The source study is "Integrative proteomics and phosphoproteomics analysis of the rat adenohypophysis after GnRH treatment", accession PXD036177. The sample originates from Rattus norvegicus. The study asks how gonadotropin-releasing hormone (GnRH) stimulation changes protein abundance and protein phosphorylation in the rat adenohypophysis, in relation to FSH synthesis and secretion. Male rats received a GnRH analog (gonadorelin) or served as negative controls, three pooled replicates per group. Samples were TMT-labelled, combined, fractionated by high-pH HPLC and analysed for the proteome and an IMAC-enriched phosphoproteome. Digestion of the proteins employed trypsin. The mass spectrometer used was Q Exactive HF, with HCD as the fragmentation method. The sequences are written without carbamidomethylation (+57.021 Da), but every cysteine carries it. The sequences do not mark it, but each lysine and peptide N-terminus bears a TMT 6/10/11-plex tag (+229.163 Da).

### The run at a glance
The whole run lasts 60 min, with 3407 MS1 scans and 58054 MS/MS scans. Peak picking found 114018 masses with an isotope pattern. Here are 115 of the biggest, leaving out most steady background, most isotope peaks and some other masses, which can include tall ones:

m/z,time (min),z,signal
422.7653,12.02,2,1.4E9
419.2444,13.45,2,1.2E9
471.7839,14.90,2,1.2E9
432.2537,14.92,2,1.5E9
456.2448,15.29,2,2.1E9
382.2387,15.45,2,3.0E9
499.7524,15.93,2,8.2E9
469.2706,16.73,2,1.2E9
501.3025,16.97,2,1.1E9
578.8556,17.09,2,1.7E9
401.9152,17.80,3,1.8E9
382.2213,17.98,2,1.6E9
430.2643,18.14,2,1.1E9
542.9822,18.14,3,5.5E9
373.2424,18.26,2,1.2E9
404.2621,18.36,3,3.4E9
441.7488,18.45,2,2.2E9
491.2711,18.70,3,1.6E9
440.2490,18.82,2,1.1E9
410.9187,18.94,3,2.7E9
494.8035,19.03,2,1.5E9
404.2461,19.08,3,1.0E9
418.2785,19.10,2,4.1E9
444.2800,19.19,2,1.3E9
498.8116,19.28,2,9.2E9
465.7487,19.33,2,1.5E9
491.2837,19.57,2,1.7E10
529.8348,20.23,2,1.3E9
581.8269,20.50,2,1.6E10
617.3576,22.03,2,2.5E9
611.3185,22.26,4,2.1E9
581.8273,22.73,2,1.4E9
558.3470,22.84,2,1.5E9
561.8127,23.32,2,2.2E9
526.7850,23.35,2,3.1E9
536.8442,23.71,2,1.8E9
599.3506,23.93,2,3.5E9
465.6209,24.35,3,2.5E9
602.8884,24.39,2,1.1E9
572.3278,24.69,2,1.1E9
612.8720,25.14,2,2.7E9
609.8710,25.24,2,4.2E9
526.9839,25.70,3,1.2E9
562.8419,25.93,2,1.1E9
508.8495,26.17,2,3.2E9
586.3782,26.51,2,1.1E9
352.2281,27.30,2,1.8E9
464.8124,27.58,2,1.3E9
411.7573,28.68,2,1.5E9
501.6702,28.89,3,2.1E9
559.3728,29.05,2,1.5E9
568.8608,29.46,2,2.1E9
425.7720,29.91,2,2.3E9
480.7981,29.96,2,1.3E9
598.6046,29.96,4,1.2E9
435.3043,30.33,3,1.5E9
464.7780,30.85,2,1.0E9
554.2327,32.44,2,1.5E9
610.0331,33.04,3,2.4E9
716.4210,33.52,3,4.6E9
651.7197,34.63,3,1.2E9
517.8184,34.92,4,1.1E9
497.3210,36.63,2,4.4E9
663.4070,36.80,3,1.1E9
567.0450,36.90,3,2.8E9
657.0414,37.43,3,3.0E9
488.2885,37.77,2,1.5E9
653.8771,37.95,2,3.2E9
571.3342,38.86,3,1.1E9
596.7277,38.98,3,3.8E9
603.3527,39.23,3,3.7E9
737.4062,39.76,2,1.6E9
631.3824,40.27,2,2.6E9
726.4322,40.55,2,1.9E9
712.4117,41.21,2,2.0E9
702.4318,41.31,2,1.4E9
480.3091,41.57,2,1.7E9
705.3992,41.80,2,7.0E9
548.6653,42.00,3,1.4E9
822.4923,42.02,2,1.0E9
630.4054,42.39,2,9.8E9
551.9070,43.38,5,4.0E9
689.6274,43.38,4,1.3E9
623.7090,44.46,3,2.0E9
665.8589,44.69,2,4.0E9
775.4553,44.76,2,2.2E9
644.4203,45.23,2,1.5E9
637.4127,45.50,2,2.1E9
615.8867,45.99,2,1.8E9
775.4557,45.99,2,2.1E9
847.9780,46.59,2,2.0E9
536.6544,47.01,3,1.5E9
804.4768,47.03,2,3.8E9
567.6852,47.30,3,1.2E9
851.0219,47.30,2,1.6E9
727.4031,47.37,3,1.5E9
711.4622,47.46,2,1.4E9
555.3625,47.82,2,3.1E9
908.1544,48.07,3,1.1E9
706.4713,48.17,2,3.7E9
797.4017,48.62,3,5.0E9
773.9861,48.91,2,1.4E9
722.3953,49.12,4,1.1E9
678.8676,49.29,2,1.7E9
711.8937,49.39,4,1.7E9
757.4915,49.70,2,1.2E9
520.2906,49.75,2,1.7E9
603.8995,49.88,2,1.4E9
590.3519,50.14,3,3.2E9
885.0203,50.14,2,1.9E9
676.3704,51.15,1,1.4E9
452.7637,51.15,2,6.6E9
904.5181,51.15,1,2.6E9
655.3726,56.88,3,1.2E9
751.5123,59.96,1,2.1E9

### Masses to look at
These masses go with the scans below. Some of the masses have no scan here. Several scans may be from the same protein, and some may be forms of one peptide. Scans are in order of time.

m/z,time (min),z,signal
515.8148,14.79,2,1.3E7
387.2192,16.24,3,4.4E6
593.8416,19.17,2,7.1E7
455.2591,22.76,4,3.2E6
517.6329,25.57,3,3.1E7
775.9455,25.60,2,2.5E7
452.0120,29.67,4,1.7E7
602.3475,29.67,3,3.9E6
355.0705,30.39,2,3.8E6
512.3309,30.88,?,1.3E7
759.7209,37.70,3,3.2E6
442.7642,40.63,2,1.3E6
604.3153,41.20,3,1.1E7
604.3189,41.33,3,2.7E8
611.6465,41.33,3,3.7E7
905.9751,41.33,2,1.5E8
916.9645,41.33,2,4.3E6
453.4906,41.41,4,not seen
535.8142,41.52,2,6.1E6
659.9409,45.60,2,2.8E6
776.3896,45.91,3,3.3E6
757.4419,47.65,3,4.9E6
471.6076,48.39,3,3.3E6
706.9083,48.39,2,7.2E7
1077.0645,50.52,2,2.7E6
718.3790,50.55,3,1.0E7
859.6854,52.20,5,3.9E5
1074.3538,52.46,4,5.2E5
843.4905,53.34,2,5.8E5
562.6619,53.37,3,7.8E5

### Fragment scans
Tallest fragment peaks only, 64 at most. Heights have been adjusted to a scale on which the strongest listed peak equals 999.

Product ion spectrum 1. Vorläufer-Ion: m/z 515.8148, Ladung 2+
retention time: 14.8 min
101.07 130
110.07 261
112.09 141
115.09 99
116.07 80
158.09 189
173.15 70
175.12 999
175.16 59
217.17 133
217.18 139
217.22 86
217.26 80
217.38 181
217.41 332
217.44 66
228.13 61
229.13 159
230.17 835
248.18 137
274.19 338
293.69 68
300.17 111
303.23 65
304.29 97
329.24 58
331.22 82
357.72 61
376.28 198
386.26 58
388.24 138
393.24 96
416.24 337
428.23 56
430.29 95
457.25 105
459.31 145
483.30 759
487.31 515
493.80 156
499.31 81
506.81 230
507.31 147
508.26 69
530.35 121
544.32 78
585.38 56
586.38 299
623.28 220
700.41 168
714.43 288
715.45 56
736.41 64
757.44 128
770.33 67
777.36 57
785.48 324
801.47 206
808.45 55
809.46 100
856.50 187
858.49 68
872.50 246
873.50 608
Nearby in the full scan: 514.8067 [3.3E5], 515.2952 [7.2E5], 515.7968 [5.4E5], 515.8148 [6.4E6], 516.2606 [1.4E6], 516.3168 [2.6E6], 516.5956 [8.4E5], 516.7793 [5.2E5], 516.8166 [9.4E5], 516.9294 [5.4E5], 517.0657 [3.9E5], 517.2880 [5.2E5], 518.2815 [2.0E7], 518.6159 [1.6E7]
Peak labels: {"175.12": "y1", "544.32": "y5", "700.41": "y7", "331.22": "b1", "388.24": "b2", "487.31": "b3", "586.38": "b4", "714.43": "b5", "785.48": "b6", "158.09": "y1-NH3", "229.13": "y2-NH3", "300.17": "y3-NH3", "428.23": "y4-NH3", "303.23": "a1", "459.31": "a3", "506.81": "p-H2O++", "507.31": "p-NH3++", "101.07": "imm Q", "112.09": "imm R-NH3", "230.17": "tag ion"}
Proposed peptide: TGVVQAAR
Confidence: 99%
Source protein: Alpha-catulin (Ctnnal1, D4A739)

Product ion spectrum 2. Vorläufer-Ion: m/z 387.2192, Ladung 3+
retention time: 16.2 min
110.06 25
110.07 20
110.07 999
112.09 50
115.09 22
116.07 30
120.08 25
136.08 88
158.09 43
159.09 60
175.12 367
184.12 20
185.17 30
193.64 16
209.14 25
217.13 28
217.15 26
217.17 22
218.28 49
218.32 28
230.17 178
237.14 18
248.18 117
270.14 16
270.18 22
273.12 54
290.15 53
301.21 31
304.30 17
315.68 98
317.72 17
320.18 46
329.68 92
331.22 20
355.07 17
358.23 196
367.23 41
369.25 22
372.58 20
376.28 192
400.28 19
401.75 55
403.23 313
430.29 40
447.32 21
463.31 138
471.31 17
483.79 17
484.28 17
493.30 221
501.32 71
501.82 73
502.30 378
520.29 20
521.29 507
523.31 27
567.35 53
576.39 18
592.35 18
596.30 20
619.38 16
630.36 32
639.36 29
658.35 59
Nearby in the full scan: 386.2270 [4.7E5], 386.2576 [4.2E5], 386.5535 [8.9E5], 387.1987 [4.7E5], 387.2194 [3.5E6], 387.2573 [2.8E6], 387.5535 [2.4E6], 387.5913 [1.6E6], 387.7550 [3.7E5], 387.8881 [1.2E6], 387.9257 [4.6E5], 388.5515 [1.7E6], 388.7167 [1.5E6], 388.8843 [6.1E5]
Peak labels: {"175.12": "y1", "290.15": "y2", "403.23": "y3", "502.30": "y4", "639.36": "y5", "320.18": "y5++", "301.21": "b1", "358.23": "b2", "521.29": "b3", "658.35": "b4", "329.68": "b4++", "158.09": "y1-NH3", "273.12": "y2-NH3", "484.28": "y4-H2O", "493.30": "a3", "630.36": "a4", "209.14": "internal-HV-CO", "237.14": "internal-HV", "110.07": "imm H", "112.09": "imm R-NH3", "136.08": "imm Y", "230.17": "tag ion"}
Proposed peptide: AGYHVIDR
Confidence: 99%
Source protein: Cytoplasmic dynein 2 heavy chain 1 (Dync2h1, Q9JJ79)

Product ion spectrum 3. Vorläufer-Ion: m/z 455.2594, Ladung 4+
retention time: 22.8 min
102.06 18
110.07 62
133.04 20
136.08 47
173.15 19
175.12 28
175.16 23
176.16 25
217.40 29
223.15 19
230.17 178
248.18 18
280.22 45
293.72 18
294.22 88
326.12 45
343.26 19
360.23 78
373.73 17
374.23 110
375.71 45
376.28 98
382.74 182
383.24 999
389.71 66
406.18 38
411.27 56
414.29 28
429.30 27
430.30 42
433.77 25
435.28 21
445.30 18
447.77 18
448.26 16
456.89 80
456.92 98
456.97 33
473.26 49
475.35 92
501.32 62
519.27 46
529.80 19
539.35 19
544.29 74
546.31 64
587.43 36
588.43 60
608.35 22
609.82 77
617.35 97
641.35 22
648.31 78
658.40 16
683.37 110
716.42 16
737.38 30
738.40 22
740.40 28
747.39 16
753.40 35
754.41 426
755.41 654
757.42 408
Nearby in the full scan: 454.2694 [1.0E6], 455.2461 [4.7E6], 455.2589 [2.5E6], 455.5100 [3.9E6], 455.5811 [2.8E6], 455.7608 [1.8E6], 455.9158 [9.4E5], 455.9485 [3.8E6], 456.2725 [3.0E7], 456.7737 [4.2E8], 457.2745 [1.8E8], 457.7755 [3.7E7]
Peak labels: {"376.28": "y1", "539.35": "y2", "529.80": "y6++", "609.82": "y7++", "738.40": "y10++", "343.26": "b1", "414.29": "b2", "501.32": "b3", "102.06": "imm E", "110.07": "imm H", "133.04": "imm C(cam)", "136.08": "imm Y", "230.17": "tag ion"}
Proposed peptide: LASVCERPHYK
Confidence: 70%
Source protein: Exportin-2 (Cse1l, A0ABK0L107), if the peptide is right

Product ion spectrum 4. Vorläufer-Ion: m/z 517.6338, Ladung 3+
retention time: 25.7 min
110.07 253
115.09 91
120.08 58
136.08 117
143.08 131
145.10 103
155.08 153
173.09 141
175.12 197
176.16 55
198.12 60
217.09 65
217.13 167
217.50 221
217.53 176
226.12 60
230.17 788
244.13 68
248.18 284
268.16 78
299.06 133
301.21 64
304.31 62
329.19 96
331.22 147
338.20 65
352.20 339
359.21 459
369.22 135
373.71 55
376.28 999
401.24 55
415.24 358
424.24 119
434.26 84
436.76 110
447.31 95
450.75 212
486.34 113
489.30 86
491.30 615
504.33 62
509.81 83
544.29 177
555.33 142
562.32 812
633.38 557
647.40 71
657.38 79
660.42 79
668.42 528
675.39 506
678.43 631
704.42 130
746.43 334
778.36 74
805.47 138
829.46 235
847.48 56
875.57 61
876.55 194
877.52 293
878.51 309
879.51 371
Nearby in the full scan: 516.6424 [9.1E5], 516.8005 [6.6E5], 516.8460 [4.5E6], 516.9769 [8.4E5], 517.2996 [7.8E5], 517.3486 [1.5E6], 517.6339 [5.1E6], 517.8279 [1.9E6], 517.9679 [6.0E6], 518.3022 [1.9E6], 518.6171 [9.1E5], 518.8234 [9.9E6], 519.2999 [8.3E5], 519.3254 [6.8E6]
Peak labels: {"376.28": "y1", "491.30": "y2", "633.38": "y4", "704.42": "y5", "805.47": "y6", "675.39": "b5", "746.43": "b6", "847.48": "b7", "544.29": "b4-H2O", "657.38": "b5-H2O", "829.46": "b7-H2O", "226.12": "internal-ATA-H2O", "244.13": "internal-ATA", "230.17": "tag ion"}
Proposed peptide: GSSTIATAAADK
Confidence: 99%
Source protein: Exportin-2 (Cse1l, A0ABK0L107)

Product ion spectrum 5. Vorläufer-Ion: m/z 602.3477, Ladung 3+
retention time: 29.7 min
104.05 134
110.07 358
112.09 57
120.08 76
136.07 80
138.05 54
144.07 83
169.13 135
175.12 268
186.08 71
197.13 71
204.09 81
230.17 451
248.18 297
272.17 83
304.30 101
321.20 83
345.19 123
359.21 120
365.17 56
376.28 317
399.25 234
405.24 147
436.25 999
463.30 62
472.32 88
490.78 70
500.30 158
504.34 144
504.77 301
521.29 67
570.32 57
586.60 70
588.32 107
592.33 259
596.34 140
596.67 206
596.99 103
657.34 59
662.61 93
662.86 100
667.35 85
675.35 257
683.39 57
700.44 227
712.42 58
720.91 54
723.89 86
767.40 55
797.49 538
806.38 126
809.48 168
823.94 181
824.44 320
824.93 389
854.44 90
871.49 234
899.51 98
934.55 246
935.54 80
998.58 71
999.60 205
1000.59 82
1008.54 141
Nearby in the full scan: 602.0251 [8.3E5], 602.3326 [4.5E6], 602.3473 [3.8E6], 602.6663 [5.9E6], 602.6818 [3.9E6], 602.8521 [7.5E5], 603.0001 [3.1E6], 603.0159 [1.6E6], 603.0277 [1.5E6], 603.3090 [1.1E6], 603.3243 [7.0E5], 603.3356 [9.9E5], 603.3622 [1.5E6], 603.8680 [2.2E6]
Peak labels: {"175.12": "y1", "472.32": "y4", "700.44": "y6", "797.49": "y7", "399.25": "y7++", "934.55": "y8", "871.49": "b6", "436.25": "b6++", "1008.54": "b7", "504.77": "b7++", "667.35": "b10++", "596.34": "p-H2O+++", "596.67": "p-NH3+++", "169.13": "internal-PV-CO", "197.13": "internal-PV", "110.07": "imm H", "112.09": "imm R-NH3", "230.17": "tag ion"}
Proposed peptide: RLEAGDHPVELLAR
Confidence: 90%
Source protein: SPARC (Sparc, P16975)

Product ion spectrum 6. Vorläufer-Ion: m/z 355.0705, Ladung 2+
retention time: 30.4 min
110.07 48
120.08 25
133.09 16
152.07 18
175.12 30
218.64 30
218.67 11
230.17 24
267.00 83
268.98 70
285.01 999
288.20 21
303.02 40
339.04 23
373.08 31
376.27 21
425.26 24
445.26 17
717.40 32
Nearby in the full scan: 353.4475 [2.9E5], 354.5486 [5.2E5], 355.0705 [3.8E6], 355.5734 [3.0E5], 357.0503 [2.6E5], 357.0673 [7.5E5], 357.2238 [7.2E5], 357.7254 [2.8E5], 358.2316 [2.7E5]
Peak labels: none made
Proposed peptide: none found

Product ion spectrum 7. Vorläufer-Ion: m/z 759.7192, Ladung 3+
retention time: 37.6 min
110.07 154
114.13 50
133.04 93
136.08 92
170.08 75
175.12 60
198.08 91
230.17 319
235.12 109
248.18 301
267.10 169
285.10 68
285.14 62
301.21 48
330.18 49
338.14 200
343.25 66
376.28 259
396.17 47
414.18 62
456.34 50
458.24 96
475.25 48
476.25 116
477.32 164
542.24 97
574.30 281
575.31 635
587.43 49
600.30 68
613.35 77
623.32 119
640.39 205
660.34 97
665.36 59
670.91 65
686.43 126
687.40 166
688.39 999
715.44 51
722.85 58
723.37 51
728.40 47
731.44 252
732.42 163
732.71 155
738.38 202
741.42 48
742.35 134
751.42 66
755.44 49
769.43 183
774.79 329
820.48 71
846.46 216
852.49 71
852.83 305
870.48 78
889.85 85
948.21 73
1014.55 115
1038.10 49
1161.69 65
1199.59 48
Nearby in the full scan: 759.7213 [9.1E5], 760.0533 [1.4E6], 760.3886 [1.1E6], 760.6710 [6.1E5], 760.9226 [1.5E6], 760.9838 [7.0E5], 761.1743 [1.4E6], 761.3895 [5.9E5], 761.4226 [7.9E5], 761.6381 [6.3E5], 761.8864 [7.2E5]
Peak labels: {"376.28": "y1", "477.32": "y2", "640.39": "y3", "769.43": "y4", "870.48": "y5", "343.25": "b1", "456.34": "b2", "686.43": "b4", "846.46": "b5", "1014.55": "b7", "751.42": "y4-H2O", "738.38": "p-CH4SO+++", "133.04": "imm C(cam)", "136.08": "imm Y", "230.17": "tag ion"}
Proposed peptide: LLTECPAMM[+15.9949]DTEYTK
Confidence: 45%
Other candidates: LLTECPAM[+15.9949]MDTEYTK [40%]
These differ only in where the modification sits.
Source protein: Exportin-2 (Cse1l, A0ABK0L107)

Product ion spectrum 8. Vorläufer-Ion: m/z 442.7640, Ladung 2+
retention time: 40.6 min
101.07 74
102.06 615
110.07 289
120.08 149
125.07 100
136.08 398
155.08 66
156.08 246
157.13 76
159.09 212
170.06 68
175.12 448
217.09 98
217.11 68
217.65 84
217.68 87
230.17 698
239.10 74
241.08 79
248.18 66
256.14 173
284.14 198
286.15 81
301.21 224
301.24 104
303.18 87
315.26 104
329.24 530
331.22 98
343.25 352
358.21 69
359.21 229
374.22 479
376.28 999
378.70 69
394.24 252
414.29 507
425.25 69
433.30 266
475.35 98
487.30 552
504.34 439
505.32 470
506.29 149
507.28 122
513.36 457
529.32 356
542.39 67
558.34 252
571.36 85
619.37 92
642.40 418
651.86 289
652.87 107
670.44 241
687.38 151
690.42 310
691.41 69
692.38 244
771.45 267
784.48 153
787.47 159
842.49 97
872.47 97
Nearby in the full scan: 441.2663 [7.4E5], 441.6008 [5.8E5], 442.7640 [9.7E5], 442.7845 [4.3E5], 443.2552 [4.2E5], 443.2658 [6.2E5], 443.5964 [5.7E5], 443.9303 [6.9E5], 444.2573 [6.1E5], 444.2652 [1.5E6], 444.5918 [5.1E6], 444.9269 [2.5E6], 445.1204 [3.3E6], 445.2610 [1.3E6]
Peak labels: none made
Proposed peptide: unknown
Several fragments fit a peptide of similar m/z: ALVEEALAQR/3 at m/z 443.60, with y1 175.12, y2 303.18, y3 374.22, b3 513.36, y5 558.34, b4 642.40, y6 687.38, b5 771.45

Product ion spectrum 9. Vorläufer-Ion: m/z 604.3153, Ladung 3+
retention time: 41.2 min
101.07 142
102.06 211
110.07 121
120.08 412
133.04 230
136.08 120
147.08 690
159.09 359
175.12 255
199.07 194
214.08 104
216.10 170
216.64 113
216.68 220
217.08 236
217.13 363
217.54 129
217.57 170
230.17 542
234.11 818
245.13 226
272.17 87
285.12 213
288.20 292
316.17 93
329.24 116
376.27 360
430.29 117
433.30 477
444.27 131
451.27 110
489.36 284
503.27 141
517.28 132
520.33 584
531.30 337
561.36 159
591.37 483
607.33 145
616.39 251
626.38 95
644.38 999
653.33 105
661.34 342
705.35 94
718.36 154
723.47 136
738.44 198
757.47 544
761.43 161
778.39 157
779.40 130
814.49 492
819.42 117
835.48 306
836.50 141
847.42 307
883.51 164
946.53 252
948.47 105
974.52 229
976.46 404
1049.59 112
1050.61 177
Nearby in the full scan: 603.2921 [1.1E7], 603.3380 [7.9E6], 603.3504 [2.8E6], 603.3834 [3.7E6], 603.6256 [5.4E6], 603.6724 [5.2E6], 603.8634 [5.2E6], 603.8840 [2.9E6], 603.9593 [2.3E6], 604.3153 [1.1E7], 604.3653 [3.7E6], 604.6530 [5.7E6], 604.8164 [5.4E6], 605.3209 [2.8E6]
Peak labels: {"376.27": "y1", "433.30": "y2", "520.33": "y3", "591.37": "y4", "738.44": "y5", "835.48": "y6", "705.35": "y11++", "517.28": "b3", "661.34": "b5", "847.42": "b6", "976.46": "b7", "946.53": "y7-H2O", "819.42": "a6", "216.10": "internal-ASG", "316.17": "internal-PFA", "102.06": "imm E", "120.08": "imm F", "159.09": "imm W", "230.17": "tag ion"}
Proposed peptide: TADGSWEPFASGK
Confidence: 90%
Source protein: Transthyretin (Ttr, P02767)

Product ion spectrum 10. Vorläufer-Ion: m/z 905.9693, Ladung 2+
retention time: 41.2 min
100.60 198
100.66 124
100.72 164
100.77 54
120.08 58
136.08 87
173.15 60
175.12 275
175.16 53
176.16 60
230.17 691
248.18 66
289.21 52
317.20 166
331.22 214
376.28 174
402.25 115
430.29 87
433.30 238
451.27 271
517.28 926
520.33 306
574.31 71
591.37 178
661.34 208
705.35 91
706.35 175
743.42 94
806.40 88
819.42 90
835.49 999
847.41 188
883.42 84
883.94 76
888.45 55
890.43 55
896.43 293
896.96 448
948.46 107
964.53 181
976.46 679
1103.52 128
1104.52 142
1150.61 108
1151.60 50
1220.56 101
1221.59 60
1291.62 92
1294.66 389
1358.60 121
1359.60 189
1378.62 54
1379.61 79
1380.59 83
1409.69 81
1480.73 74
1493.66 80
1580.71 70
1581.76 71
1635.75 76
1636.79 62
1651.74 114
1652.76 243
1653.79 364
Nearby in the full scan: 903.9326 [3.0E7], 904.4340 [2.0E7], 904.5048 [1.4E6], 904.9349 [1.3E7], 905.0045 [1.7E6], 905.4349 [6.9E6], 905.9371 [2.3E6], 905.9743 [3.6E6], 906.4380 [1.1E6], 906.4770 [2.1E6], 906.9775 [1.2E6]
Same neutral mass as scan 9, at another charge and at about the same time. Shared peaks include that scan's b6, b7, y1, y2, y3, y4, y6 and y11++.
Peak labels: {"376.28": "y1", "433.30": "y2", "520.33": "y3", "591.37": "y4", "835.49": "y6", "964.53": "y7", "1150.61": "y8", "1294.66": "y10", "1409.69": "y11", "705.35": "y11++", "1480.73": "y12", "331.22": "b1", "517.28": "b3", "574.31": "b4", "661.34": "b5", "847.41": "b6", "976.46": "b7", "1291.62": "b10", "819.42": "a6", "948.46": "a7", "896.96": "p-H2O++", "120.08": "imm F", "230.17": "tag ion"}
Proposed peptide: TADGSWEPFASGK
Confidence: 90%
Source protein: Transthyretin (Ttr, P02767)

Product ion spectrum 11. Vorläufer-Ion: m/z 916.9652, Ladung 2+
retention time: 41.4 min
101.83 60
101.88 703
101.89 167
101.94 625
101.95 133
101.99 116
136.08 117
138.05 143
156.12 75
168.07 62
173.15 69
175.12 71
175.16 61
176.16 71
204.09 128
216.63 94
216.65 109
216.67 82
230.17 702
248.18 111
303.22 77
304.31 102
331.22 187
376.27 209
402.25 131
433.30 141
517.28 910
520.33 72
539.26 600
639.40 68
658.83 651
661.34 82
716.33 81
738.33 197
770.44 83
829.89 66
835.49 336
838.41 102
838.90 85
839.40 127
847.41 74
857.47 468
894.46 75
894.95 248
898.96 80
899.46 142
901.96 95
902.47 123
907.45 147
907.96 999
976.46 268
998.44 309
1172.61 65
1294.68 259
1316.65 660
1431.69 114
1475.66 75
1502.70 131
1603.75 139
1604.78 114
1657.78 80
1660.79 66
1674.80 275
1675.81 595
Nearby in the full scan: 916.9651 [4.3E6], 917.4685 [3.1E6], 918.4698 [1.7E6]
Relative to scan 9, the neutral mass is about 21.99 Da heavier. Recurring here: that scan's b3, b5, b6, y1, y2, y3 and y6. Moved by the same mass, divided by the ion's charge: scan 9's b7 to 998.44, y11++ to 716.33.
Peak labels: {"376.27": "y1", "433.30": "y2", "520.33": "y3", "835.49": "y6", "1172.61": "y8", "1316.65": "y10", "658.83": "y10++", "1431.69": "y11", "716.33": "y11++", "1502.70": "y12", "331.22": "b1", "402.25": "b2", "517.28": "b3", "661.34": "b5", "847.41": "b6", "998.44": "b7", "303.22": "a1", "907.96": "p-H2O++", "230.17": "tag ion"}
Proposed peptide: TADGSWEPFASGK + a sodium ion in place of a proton (+21.982 Da) (site open)
Confidence: 90%
Source protein: Transthyretin (Ttr, P02767)

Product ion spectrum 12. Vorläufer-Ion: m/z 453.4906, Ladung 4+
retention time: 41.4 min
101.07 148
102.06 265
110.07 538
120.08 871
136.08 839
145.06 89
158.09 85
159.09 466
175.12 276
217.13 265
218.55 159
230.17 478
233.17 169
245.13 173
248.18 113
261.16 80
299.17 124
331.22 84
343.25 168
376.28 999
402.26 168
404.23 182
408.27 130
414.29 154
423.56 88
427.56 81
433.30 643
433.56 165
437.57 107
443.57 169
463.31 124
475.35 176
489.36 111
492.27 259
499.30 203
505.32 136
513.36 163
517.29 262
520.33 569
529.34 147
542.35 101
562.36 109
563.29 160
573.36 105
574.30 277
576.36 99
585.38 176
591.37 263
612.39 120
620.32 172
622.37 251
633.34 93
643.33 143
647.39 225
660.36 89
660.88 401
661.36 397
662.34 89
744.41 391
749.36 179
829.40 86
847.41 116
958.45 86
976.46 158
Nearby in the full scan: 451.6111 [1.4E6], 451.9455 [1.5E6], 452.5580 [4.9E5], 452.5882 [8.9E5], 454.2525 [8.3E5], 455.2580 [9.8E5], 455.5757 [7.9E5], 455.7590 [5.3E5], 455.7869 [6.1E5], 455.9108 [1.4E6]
Same neutral mass as scan 9, in a different charge state and at about the same time. Shared peaks include that scan's b3, b6, b7, y1, y2, y3 and y4.
Peak labels: {"376.28": "y1", "433.30": "y2", "520.33": "y3", "591.37": "y4", "331.22": "b1", "402.26": "b2", "517.29": "b3", "574.30": "b4", "847.41": "b6", "976.46": "b7", "573.36": "y4-H2O", "643.33": "b5-H2O", "829.40": "b6-H2O", "958.45": "b7-H2O", "102.06": "imm E", "120.08": "imm F", "159.09": "imm W", "230.17": "tag ion"}
Proposed peptide: TADGSWEPFASGK
Confidence: 99%
Source protein: Transthyretin (Ttr, P02767)

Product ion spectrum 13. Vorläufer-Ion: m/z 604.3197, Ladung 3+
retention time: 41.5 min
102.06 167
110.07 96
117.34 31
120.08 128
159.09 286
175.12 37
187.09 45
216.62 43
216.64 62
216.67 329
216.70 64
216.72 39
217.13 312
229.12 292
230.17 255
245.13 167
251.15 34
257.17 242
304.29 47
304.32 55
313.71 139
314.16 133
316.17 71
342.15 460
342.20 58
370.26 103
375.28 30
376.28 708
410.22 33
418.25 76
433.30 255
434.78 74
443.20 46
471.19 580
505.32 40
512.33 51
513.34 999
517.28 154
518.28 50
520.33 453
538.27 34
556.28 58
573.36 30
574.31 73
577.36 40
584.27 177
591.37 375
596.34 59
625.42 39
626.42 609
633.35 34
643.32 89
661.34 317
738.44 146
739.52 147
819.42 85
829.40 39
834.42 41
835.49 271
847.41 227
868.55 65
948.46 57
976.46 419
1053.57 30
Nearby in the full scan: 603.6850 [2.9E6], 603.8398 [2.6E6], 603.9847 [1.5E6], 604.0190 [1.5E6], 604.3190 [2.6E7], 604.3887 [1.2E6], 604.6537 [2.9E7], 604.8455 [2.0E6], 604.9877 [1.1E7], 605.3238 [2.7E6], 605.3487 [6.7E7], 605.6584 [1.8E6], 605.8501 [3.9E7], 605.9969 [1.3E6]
The same neutral mass as scan 12, at another charge and at about the same time. The peaks in common include that scan's b3, b4, b6, b7, y1, y2, y3 and y4.
Peak labels: {"376.28": "y1", "433.30": "y2", "520.33": "y3", "591.37": "y4", "738.44": "y5", "835.49": "y6", "418.25": "y6++", "517.28": "b3", "574.31": "b4", "661.34": "b5", "847.41": "b6", "976.46": "b7", "573.36": "y4-H2O", "643.32": "b5-H2O", "819.42": "a6", "948.46": "a7", "316.17": "internal-PFA", "102.06": "imm E", "120.08": "imm F", "159.09": "imm W", "230.17": "tag ion"}
Proposed peptide: TADGSWEPFASGK
Confidence: 99%
Source protein: Transthyretin (Ttr, P02767)

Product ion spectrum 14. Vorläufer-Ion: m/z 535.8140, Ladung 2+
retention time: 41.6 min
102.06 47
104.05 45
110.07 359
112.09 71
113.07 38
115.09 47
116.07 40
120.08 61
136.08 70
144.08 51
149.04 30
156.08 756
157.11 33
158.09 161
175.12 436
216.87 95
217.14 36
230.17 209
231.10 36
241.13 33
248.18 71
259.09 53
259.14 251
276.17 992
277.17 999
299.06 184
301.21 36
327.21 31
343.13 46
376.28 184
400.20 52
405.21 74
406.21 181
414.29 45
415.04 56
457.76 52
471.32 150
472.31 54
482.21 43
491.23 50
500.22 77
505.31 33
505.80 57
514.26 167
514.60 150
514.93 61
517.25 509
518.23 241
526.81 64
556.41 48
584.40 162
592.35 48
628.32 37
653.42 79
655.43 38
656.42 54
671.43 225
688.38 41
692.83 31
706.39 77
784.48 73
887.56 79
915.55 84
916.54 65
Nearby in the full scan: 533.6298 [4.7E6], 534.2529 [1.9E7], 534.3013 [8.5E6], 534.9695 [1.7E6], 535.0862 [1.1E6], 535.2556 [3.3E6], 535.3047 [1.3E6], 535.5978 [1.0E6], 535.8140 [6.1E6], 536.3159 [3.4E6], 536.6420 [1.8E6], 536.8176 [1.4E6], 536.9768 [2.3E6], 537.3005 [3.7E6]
Peak labels: {"156.08": "y1", "400.20": "y3", "301.21": "b1", "414.29": "b2", "471.32": "b3", "584.40": "b4", "671.43": "b5", "915.55": "b7", "653.42": "b5-H2O", "556.41": "a4", "887.56": "a7", "526.81": "p-H2O++", "110.07": "imm H", "120.08": "imm F", "230.17": "tag ion"}
Proposed peptide: ALGISPFH
Confidence: 98%
Source protein: Transthyretin (Ttr, P02767)

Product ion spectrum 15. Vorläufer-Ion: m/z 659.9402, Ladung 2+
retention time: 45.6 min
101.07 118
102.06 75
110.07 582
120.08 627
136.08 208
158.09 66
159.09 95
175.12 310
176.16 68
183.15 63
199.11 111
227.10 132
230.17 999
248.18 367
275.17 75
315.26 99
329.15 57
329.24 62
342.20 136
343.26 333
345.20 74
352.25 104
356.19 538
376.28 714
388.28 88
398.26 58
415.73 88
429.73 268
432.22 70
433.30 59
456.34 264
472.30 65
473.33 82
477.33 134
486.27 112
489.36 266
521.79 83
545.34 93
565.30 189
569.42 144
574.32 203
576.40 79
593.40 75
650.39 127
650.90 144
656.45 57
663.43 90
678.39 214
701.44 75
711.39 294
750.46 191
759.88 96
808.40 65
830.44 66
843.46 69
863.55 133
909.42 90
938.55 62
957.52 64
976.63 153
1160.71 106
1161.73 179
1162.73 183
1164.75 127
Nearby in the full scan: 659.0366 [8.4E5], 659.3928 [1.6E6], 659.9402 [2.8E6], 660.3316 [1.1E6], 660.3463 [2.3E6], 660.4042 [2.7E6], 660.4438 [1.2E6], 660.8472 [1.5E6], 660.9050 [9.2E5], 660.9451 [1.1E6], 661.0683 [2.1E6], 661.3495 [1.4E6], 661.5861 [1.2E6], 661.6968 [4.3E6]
Peak labels: {"376.28": "y1", "477.33": "y2", "576.40": "y3", "663.43": "y4", "750.46": "y5", "863.55": "y6", "976.63": "y7", "343.26": "b1", "456.34": "b2", "569.42": "b3", "656.45": "b4", "315.26": "a1", "230.17": "tag ion"}
Proposed peptide: LLLSSVTK
Confidence: 99%
Source protein: Alpha-catulin (Ctnnal1, D4A739)

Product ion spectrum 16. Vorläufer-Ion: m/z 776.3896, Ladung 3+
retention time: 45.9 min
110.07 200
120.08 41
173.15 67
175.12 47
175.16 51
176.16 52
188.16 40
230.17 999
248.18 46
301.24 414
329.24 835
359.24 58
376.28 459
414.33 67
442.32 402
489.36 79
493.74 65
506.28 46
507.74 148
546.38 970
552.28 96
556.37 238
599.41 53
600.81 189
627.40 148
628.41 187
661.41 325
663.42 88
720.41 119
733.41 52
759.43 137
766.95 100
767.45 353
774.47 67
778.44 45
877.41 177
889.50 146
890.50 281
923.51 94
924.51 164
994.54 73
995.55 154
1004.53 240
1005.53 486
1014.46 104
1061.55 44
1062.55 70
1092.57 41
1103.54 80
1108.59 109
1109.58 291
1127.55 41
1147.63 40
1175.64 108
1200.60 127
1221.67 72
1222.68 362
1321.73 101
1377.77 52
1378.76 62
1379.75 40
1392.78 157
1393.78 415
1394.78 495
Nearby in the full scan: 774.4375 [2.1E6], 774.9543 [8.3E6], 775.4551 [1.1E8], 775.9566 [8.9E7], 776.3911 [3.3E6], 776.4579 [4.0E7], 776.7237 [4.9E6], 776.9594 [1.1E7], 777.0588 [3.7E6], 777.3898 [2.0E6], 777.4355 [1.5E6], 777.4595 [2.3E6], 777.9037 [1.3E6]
Peak labels: {"175.12": "y1", "359.24": "y3", "1103.54": "y10", "552.28": "y10++", "1200.60": "y11", "600.81": "y11++", "877.41": "b5", "1014.46": "b6", "507.74": "b6++", "1127.55": "b7", "110.07": "imm H", "120.08": "imm F", "230.17": "tag ion"}
Proposed peptide: CLCVDHLPPGFNDVDALR
Confidence: 90%
Source protein: Ribonucleoprotein PTB-binding 1 (Raver1, Q5XI28)
Likely interfering peptide: VINAFDDGLK/2 at m/z 775.45, with y1 376.28, b2 442.32, y2 489.36, y3 546.38, b3 556.37, b4 627.40, y4 661.41, b5 774.47, b6 889.50, y6 923.51, y7 994.54, b7 1004.53, b8 1061.55, y8 1108.59, y9 1221.67

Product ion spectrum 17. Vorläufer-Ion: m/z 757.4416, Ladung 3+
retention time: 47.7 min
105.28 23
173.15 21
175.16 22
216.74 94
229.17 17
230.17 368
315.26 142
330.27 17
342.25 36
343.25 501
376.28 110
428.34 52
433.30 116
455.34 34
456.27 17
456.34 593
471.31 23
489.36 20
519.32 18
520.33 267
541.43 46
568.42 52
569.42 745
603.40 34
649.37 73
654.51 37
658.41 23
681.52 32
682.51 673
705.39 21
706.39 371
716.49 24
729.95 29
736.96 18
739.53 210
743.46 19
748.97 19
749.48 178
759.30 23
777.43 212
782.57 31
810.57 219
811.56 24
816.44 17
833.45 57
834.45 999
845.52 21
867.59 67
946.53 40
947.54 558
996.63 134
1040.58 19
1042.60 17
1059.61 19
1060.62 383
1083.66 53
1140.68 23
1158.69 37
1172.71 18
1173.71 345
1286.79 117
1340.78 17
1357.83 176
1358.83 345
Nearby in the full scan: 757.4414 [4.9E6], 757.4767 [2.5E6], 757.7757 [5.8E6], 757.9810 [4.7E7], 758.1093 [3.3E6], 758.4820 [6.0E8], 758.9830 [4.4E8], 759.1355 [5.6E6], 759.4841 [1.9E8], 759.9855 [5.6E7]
Peak labels: {"376.28": "y1", "489.36": "y2", "603.40": "y3", "716.49": "y4", "845.52": "y5", "343.25": "b1", "471.31": "b2", "1040.58": "b7", "315.26": "a1", "230.17": "tag ion"}
Proposed peptide: IQPLETEQSGLELNLK
Confidence: 90%
Source protein: Cytoplasmic dynein 2 heavy chain 1 (Dync2h1, Q9JJ79)

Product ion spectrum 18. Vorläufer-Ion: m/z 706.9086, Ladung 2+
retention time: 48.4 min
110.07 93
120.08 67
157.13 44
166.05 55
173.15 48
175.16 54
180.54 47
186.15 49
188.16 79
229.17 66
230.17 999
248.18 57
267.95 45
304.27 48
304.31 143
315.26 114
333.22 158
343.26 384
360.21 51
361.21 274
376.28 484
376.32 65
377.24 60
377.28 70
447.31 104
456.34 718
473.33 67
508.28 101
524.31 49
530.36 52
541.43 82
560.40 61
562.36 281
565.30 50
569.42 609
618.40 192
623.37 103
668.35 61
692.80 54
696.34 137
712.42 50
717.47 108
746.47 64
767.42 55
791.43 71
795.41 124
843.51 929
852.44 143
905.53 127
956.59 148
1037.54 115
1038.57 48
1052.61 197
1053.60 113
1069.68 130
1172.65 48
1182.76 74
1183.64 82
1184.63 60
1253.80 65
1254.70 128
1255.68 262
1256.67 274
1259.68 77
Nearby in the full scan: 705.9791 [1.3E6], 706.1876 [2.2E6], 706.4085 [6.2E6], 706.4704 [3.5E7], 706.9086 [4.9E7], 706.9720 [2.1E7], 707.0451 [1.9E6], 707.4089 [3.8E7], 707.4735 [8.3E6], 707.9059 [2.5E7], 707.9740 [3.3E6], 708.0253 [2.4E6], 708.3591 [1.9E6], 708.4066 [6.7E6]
Peak labels: {"376.28": "y1", "618.40": "y3", "717.47": "y4", "905.53": "y6", "1052.61": "y7", "361.21": "b1", "508.28": "b2", "565.30": "b3", "696.34": "b4", "795.41": "b5", "1037.54": "b7", "333.22": "a1", "668.35": "a4", "767.42": "a5", "120.08": "imm F", "230.17": "tag ion"}
Proposed peptide: MFGMVLEK
Confidence: 99%
Source protein: Exportin-2 (Cse1l, A0ABK0L107)

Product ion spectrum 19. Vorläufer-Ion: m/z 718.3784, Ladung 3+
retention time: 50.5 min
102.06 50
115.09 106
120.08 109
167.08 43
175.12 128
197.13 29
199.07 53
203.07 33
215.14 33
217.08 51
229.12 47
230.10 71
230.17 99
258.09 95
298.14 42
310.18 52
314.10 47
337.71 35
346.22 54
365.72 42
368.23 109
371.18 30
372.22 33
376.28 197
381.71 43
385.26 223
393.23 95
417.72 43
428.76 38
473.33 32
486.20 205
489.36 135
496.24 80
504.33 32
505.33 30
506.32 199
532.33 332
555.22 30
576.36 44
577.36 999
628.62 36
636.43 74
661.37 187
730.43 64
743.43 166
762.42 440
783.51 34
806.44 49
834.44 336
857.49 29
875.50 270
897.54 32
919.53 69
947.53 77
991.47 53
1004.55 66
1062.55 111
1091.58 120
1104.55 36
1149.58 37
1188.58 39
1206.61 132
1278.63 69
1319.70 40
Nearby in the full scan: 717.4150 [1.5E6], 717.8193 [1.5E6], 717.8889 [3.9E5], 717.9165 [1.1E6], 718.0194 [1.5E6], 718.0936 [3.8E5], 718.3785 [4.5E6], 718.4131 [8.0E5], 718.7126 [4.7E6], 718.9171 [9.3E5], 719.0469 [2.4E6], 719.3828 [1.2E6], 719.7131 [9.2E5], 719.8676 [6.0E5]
Peak labels: {"175.12": "y1", "385.26": "y3", "532.33": "y4", "661.37": "y5", "762.42": "y6", "875.50": "y7", "1004.55": "y8", "1091.58": "y9", "1206.61": "y10", "1319.70": "y11", "393.23": "b1", "506.32": "b2", "577.36": "b3", "834.44": "b5", "947.53": "b6", "1062.55": "b7", "1149.58": "b8", "1278.63": "b9", "368.23": "y3-NH3", "857.49": "y7-H2O", "1188.58": "y10-H2O", "806.44": "a5", "919.53": "a6", "197.13": "internal-LT-H2O", "199.07": "internal-SE-H2O", "203.07": "internal-DS", "215.14": "internal-LT", "217.08": "internal-SE", "229.12": "internal-LD", "230.10": "internal-PC-CO", "258.09": "internal-PC", "371.18": "internal-PCL", "486.20": "internal-PCLD", "102.06": "imm E", "120.08": "imm F", "230.17": "tag ion"}
Proposed peptide: YIAPCLDSELTEFPLR
Confidence: 99%
Source protein: SPARC (Sparc, P16975)

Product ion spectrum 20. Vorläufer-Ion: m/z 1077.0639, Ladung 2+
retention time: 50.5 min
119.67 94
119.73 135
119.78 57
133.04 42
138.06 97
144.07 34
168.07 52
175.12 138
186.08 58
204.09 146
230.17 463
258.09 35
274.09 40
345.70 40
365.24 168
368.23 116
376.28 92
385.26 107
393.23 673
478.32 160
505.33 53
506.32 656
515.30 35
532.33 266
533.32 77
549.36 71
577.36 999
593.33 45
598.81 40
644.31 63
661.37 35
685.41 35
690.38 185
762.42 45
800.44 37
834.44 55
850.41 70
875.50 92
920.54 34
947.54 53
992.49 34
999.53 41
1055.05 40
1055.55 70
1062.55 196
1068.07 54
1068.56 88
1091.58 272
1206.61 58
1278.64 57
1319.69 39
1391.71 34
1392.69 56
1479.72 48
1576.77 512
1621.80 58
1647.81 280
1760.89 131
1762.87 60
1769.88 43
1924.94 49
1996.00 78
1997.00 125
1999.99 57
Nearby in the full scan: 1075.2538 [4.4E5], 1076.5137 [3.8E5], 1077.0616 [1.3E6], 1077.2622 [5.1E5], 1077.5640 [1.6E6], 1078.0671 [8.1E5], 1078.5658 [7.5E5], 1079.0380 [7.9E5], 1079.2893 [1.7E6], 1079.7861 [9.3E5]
The same neutral mass as scan 19, at another charge and at about the same time. Recurring here: that scan's y3, y4, y5, y6, y7, y9, y10 and y11.
Peak labels: {"175.12": "y1", "385.26": "y3", "532.33": "y4", "661.37": "y5", "762.42": "y6", "875.50": "y7", "1091.58": "y9", "1206.61": "y10", "1319.69": "y11", "1479.72": "y12", "1576.77": "y13", "1647.81": "y14", "1760.89": "y15", "393.23": "b1", "506.32": "b2", "577.36": "b3", "834.44": "b5", "1062.55": "b7", "1278.64": "b9", "1391.71": "b10", "1621.80": "b12", "368.23": "y3-NH3", "515.30": "y4-NH3", "365.24": "a1", "478.32": "a2", "549.36": "a3", "1068.07": "p-H2O++", "1068.56": "p-NH3++", "258.09": "internal-PC", "133.04": "imm C(cam)", "230.17": "tag ion"}
Proposed peptide: YIAPCLDSELTEFPLR
Confidence: 99%
Source protein: SPARC (Sparc, P16975)

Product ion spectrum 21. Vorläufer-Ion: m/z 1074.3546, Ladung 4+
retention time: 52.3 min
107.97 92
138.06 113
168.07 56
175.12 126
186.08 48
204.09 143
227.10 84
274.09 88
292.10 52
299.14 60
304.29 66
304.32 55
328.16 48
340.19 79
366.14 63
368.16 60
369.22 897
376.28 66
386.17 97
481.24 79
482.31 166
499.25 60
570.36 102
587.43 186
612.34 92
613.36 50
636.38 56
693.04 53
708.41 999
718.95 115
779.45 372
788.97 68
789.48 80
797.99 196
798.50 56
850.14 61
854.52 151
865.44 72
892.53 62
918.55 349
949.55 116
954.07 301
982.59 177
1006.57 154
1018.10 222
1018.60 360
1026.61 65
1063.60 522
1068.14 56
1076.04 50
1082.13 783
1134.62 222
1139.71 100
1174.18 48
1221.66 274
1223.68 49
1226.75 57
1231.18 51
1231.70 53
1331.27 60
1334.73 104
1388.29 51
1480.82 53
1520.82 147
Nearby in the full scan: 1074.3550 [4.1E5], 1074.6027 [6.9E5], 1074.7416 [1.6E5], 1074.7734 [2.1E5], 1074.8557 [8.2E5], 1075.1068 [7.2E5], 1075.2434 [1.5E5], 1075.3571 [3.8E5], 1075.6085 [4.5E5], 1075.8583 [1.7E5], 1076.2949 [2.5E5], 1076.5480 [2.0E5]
Peak labels: {"175.12": "y1", "369.22": "y3", "482.31": "y4", "708.41": "y6", "779.45": "y7", "892.53": "y8", "949.55": "y9", "1006.57": "y10", "1063.60": "y11", "1134.62": "y12", "1221.66": "y13", "1520.82": "y16", "587.43": "b1", "570.36": "b7++", "1226.75": "b8", "718.95": "b10++", "797.99": "b12++", "854.52": "b13++", "918.55": "b14++", "954.07": "b15++", "982.59": "b16++", "1018.10": "b17++", "1082.13": "b18++", "1174.18": "b20++", "1480.82": "b26++", "789.48": "b12-NH3++", "227.10": "internal-PE", "299.14": "internal-PSN", "328.16": "internal-QAGA", "340.19": "internal-PEL", "386.17": "internal-PSNS", "499.25": "internal-PSNSL", "612.34": "internal-PSNSLL", "1018.60": "b17++ 13C"}
Proposed peptide: KPGILGDSPLGTLQAGAQPSNSLLGELSAGGGLAPELPPR
Confidence: 99%
Source protein: Ribonucleoprotein PTB-binding 1 (Raver1, Q5XI28)

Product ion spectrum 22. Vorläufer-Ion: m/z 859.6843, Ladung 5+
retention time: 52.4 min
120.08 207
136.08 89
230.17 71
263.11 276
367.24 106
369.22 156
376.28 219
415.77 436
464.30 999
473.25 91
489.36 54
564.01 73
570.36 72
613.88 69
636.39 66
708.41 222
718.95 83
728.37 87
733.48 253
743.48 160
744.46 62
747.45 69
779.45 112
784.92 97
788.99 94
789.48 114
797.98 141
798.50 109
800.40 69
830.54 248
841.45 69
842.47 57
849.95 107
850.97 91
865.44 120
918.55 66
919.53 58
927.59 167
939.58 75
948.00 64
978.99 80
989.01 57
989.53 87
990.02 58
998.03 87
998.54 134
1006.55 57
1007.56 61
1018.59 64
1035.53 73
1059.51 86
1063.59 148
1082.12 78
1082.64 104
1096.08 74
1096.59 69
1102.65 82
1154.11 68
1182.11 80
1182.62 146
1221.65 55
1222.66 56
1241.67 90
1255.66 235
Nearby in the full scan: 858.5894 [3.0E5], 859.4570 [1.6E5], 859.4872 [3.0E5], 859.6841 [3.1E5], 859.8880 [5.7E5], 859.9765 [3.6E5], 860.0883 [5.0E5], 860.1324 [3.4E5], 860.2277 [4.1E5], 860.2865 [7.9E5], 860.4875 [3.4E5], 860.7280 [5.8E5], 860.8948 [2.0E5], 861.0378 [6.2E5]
Same neutral mass as scan 21, at another charge and at about the same time. Recurring here: that scan's b14++, b18++, y3, y6, y7, y10, y11 and y13.
Peak labels: {"369.22": "y3", "708.41": "y6", "779.45": "y7", "1006.55": "y10", "1063.59": "y11", "1221.65": "y13", "570.36": "b7++", "613.88": "b8++", "718.95": "b10++", "747.45": "b11++", "797.98": "b12++", "918.55": "b14++", "1082.12": "b18++", "464.30": "y4-H2O", "989.53": "y10-NH3", "788.99": "b12-H2O++", "789.48": "b12-NH3++", "230.17": "tag ion", "1007.56": "y10 13C", "1222.66": "y13 13C"}
Proposed peptide: KPGILGDSPLGTLQAGAQPSNSLLGELSAGGGLAPELPPR
Confidence: 90%
Source protein: Ribonucleoprotein PTB-binding 1 (Raver1, Q5XI28)

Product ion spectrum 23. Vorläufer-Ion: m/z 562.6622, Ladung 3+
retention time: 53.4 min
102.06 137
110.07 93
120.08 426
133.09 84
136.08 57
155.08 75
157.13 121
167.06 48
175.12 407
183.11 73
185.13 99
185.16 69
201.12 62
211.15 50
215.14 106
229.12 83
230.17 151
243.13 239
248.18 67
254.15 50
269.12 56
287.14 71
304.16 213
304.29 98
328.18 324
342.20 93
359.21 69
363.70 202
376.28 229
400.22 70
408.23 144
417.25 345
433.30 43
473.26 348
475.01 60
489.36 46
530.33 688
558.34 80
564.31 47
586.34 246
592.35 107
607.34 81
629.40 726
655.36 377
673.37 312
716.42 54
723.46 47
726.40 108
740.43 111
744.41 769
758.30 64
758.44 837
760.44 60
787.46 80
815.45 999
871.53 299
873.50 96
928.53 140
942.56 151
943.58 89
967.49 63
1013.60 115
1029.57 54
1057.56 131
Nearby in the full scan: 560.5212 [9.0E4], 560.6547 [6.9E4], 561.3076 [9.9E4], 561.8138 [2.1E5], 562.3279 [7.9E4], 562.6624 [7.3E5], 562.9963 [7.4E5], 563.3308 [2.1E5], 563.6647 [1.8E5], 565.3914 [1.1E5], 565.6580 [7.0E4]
Peak labels: {"175.12": "y1", "304.16": "y2", "417.25": "y3", "530.33": "y4", "629.40": "y5", "758.44": "y6", "871.53": "y7", "942.56": "y8", "1013.60": "y9", "359.21": "b1", "473.26": "b2", "586.34": "b3", "673.37": "b4", "744.41": "b5", "815.45": "b6", "928.53": "b7", "1057.56": "b8", "287.14": "y2-NH3", "400.22": "y3-NH3", "740.43": "y6-H2O", "655.36": "b4-H2O", "726.40": "b5-H2O", "558.34": "a3", "716.42": "a5", "787.46": "a6", "1029.57": "a8", "157.13": "internal-AL-CO", "183.11": "internal-LS-H2O", "185.13": "internal-AL", "201.12": "internal-LS", "215.14": "internal-LE-CO", "229.12": "internal-EV", "243.13": "internal-LE", "342.20": "internal-LEV", "102.06": "imm E", "230.17": "tag ion"}
Proposed peptide: ENLSAALEVILER
Confidence: 99%
Source protein: Alpha-catulin (Ctnnal1, D4A739)

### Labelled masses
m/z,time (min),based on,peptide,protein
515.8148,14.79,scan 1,TGVVQAAR,Ctnnal1
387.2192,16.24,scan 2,AGYHVIDR,Dync2h1
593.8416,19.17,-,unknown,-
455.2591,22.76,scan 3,LASVCERPHYK (uncertain),"Cse1l, if the peptide is right"
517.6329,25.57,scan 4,GSSTIATAAADK,Cse1l
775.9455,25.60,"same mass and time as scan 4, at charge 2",GSSTIATAAADK,Cse1l
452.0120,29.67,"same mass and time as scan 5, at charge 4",RLEAGDHPVELLAR,Sparc
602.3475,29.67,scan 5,RLEAGDHPVELLAR,Sparc
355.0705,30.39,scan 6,unknown,-
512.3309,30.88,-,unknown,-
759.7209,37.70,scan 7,LLTECPAMM[+15.9949]DTEYTK (site uncertain),Cse1l
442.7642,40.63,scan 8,unknown,-
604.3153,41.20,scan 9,TADGSWEPFASGK,Ttr
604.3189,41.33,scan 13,TADGSWEPFASGK,Ttr
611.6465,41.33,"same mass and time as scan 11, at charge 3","TADGSWEPFASGK plus a sodium ion in place of a proton (+21.982 Da), site not determined",Ttr
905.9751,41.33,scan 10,TADGSWEPFASGK,Ttr
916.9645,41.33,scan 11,TADGSWEPFASGK with a sodium ion in place of a proton (+21.982 Da) (unlocalised),Ttr
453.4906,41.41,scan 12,TADGSWEPFASGK,Ttr
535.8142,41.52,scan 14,ALGISPFH,Ttr
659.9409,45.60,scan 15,LLLSSVTK,Ctnnal1
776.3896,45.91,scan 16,CLCVDHLPPGFNDVDALR,Raver1
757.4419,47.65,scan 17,IQPLETEQSGLELNLK,Dync2h1
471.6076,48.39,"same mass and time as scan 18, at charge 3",MFGMVLEK,Cse1l
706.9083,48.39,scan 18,MFGMVLEK,Cse1l
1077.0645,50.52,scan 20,YIAPCLDSELTEFPLR,Sparc
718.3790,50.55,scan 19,YIAPCLDSELTEFPLR,Sparc
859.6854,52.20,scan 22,KPGILGDSPLGTLQAGAQPSNSLLGELSAGGGLAPELPPR,Raver1
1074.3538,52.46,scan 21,KPGILGDSPLGTLQAGAQPSNSLLGELSAGGGLAPELPPR,Raver1
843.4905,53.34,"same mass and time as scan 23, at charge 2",ENLSAALEVILER,Ctnnal1
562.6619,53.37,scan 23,ENLSAALEVILER,Ctnnal1

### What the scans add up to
- Scans 1, 15 and 23: 3 peptides of Alpha-catulin (Ctnnal1, D4A739). These scans cover residues 138-153 and 315-327 of its 731 residues.
- Scans 2 and 17: 2 peptides of Cytoplasmic dynein 2 heavy chain 1 (Dync2h1, Q9JJ79). These scans cover residues 3105-3120 and 3897-3904 of its 4306 residues.
- Scans 4, 7 and 18: 3 peptides of Exportin-2 (Cse1l, A0ABK0L107). These scans cover residues 715-726, 817-824 and 849-863 of its 978 residues. Scan 3 may belong here too.
- Scans 5, 19 and 20: 2 peptides of SPARC (Sparc, P16975). These scans cover residues 149-164 and 203-216 of its 301 residues.
- Scans 9, 10, 11, 12, 13 and 14: 2 peptides of Transthyretin (Ttr, P02767). These scans cover residues 56-68 and 101-108 of its 147 residues.
- Scans 16, 21 and 22: 2 peptides of Ribonucleoprotein PTB-binding 1 (Raver1, Q5XI28). These scans cover residues 222-239 and 398-437 of its 748 residues.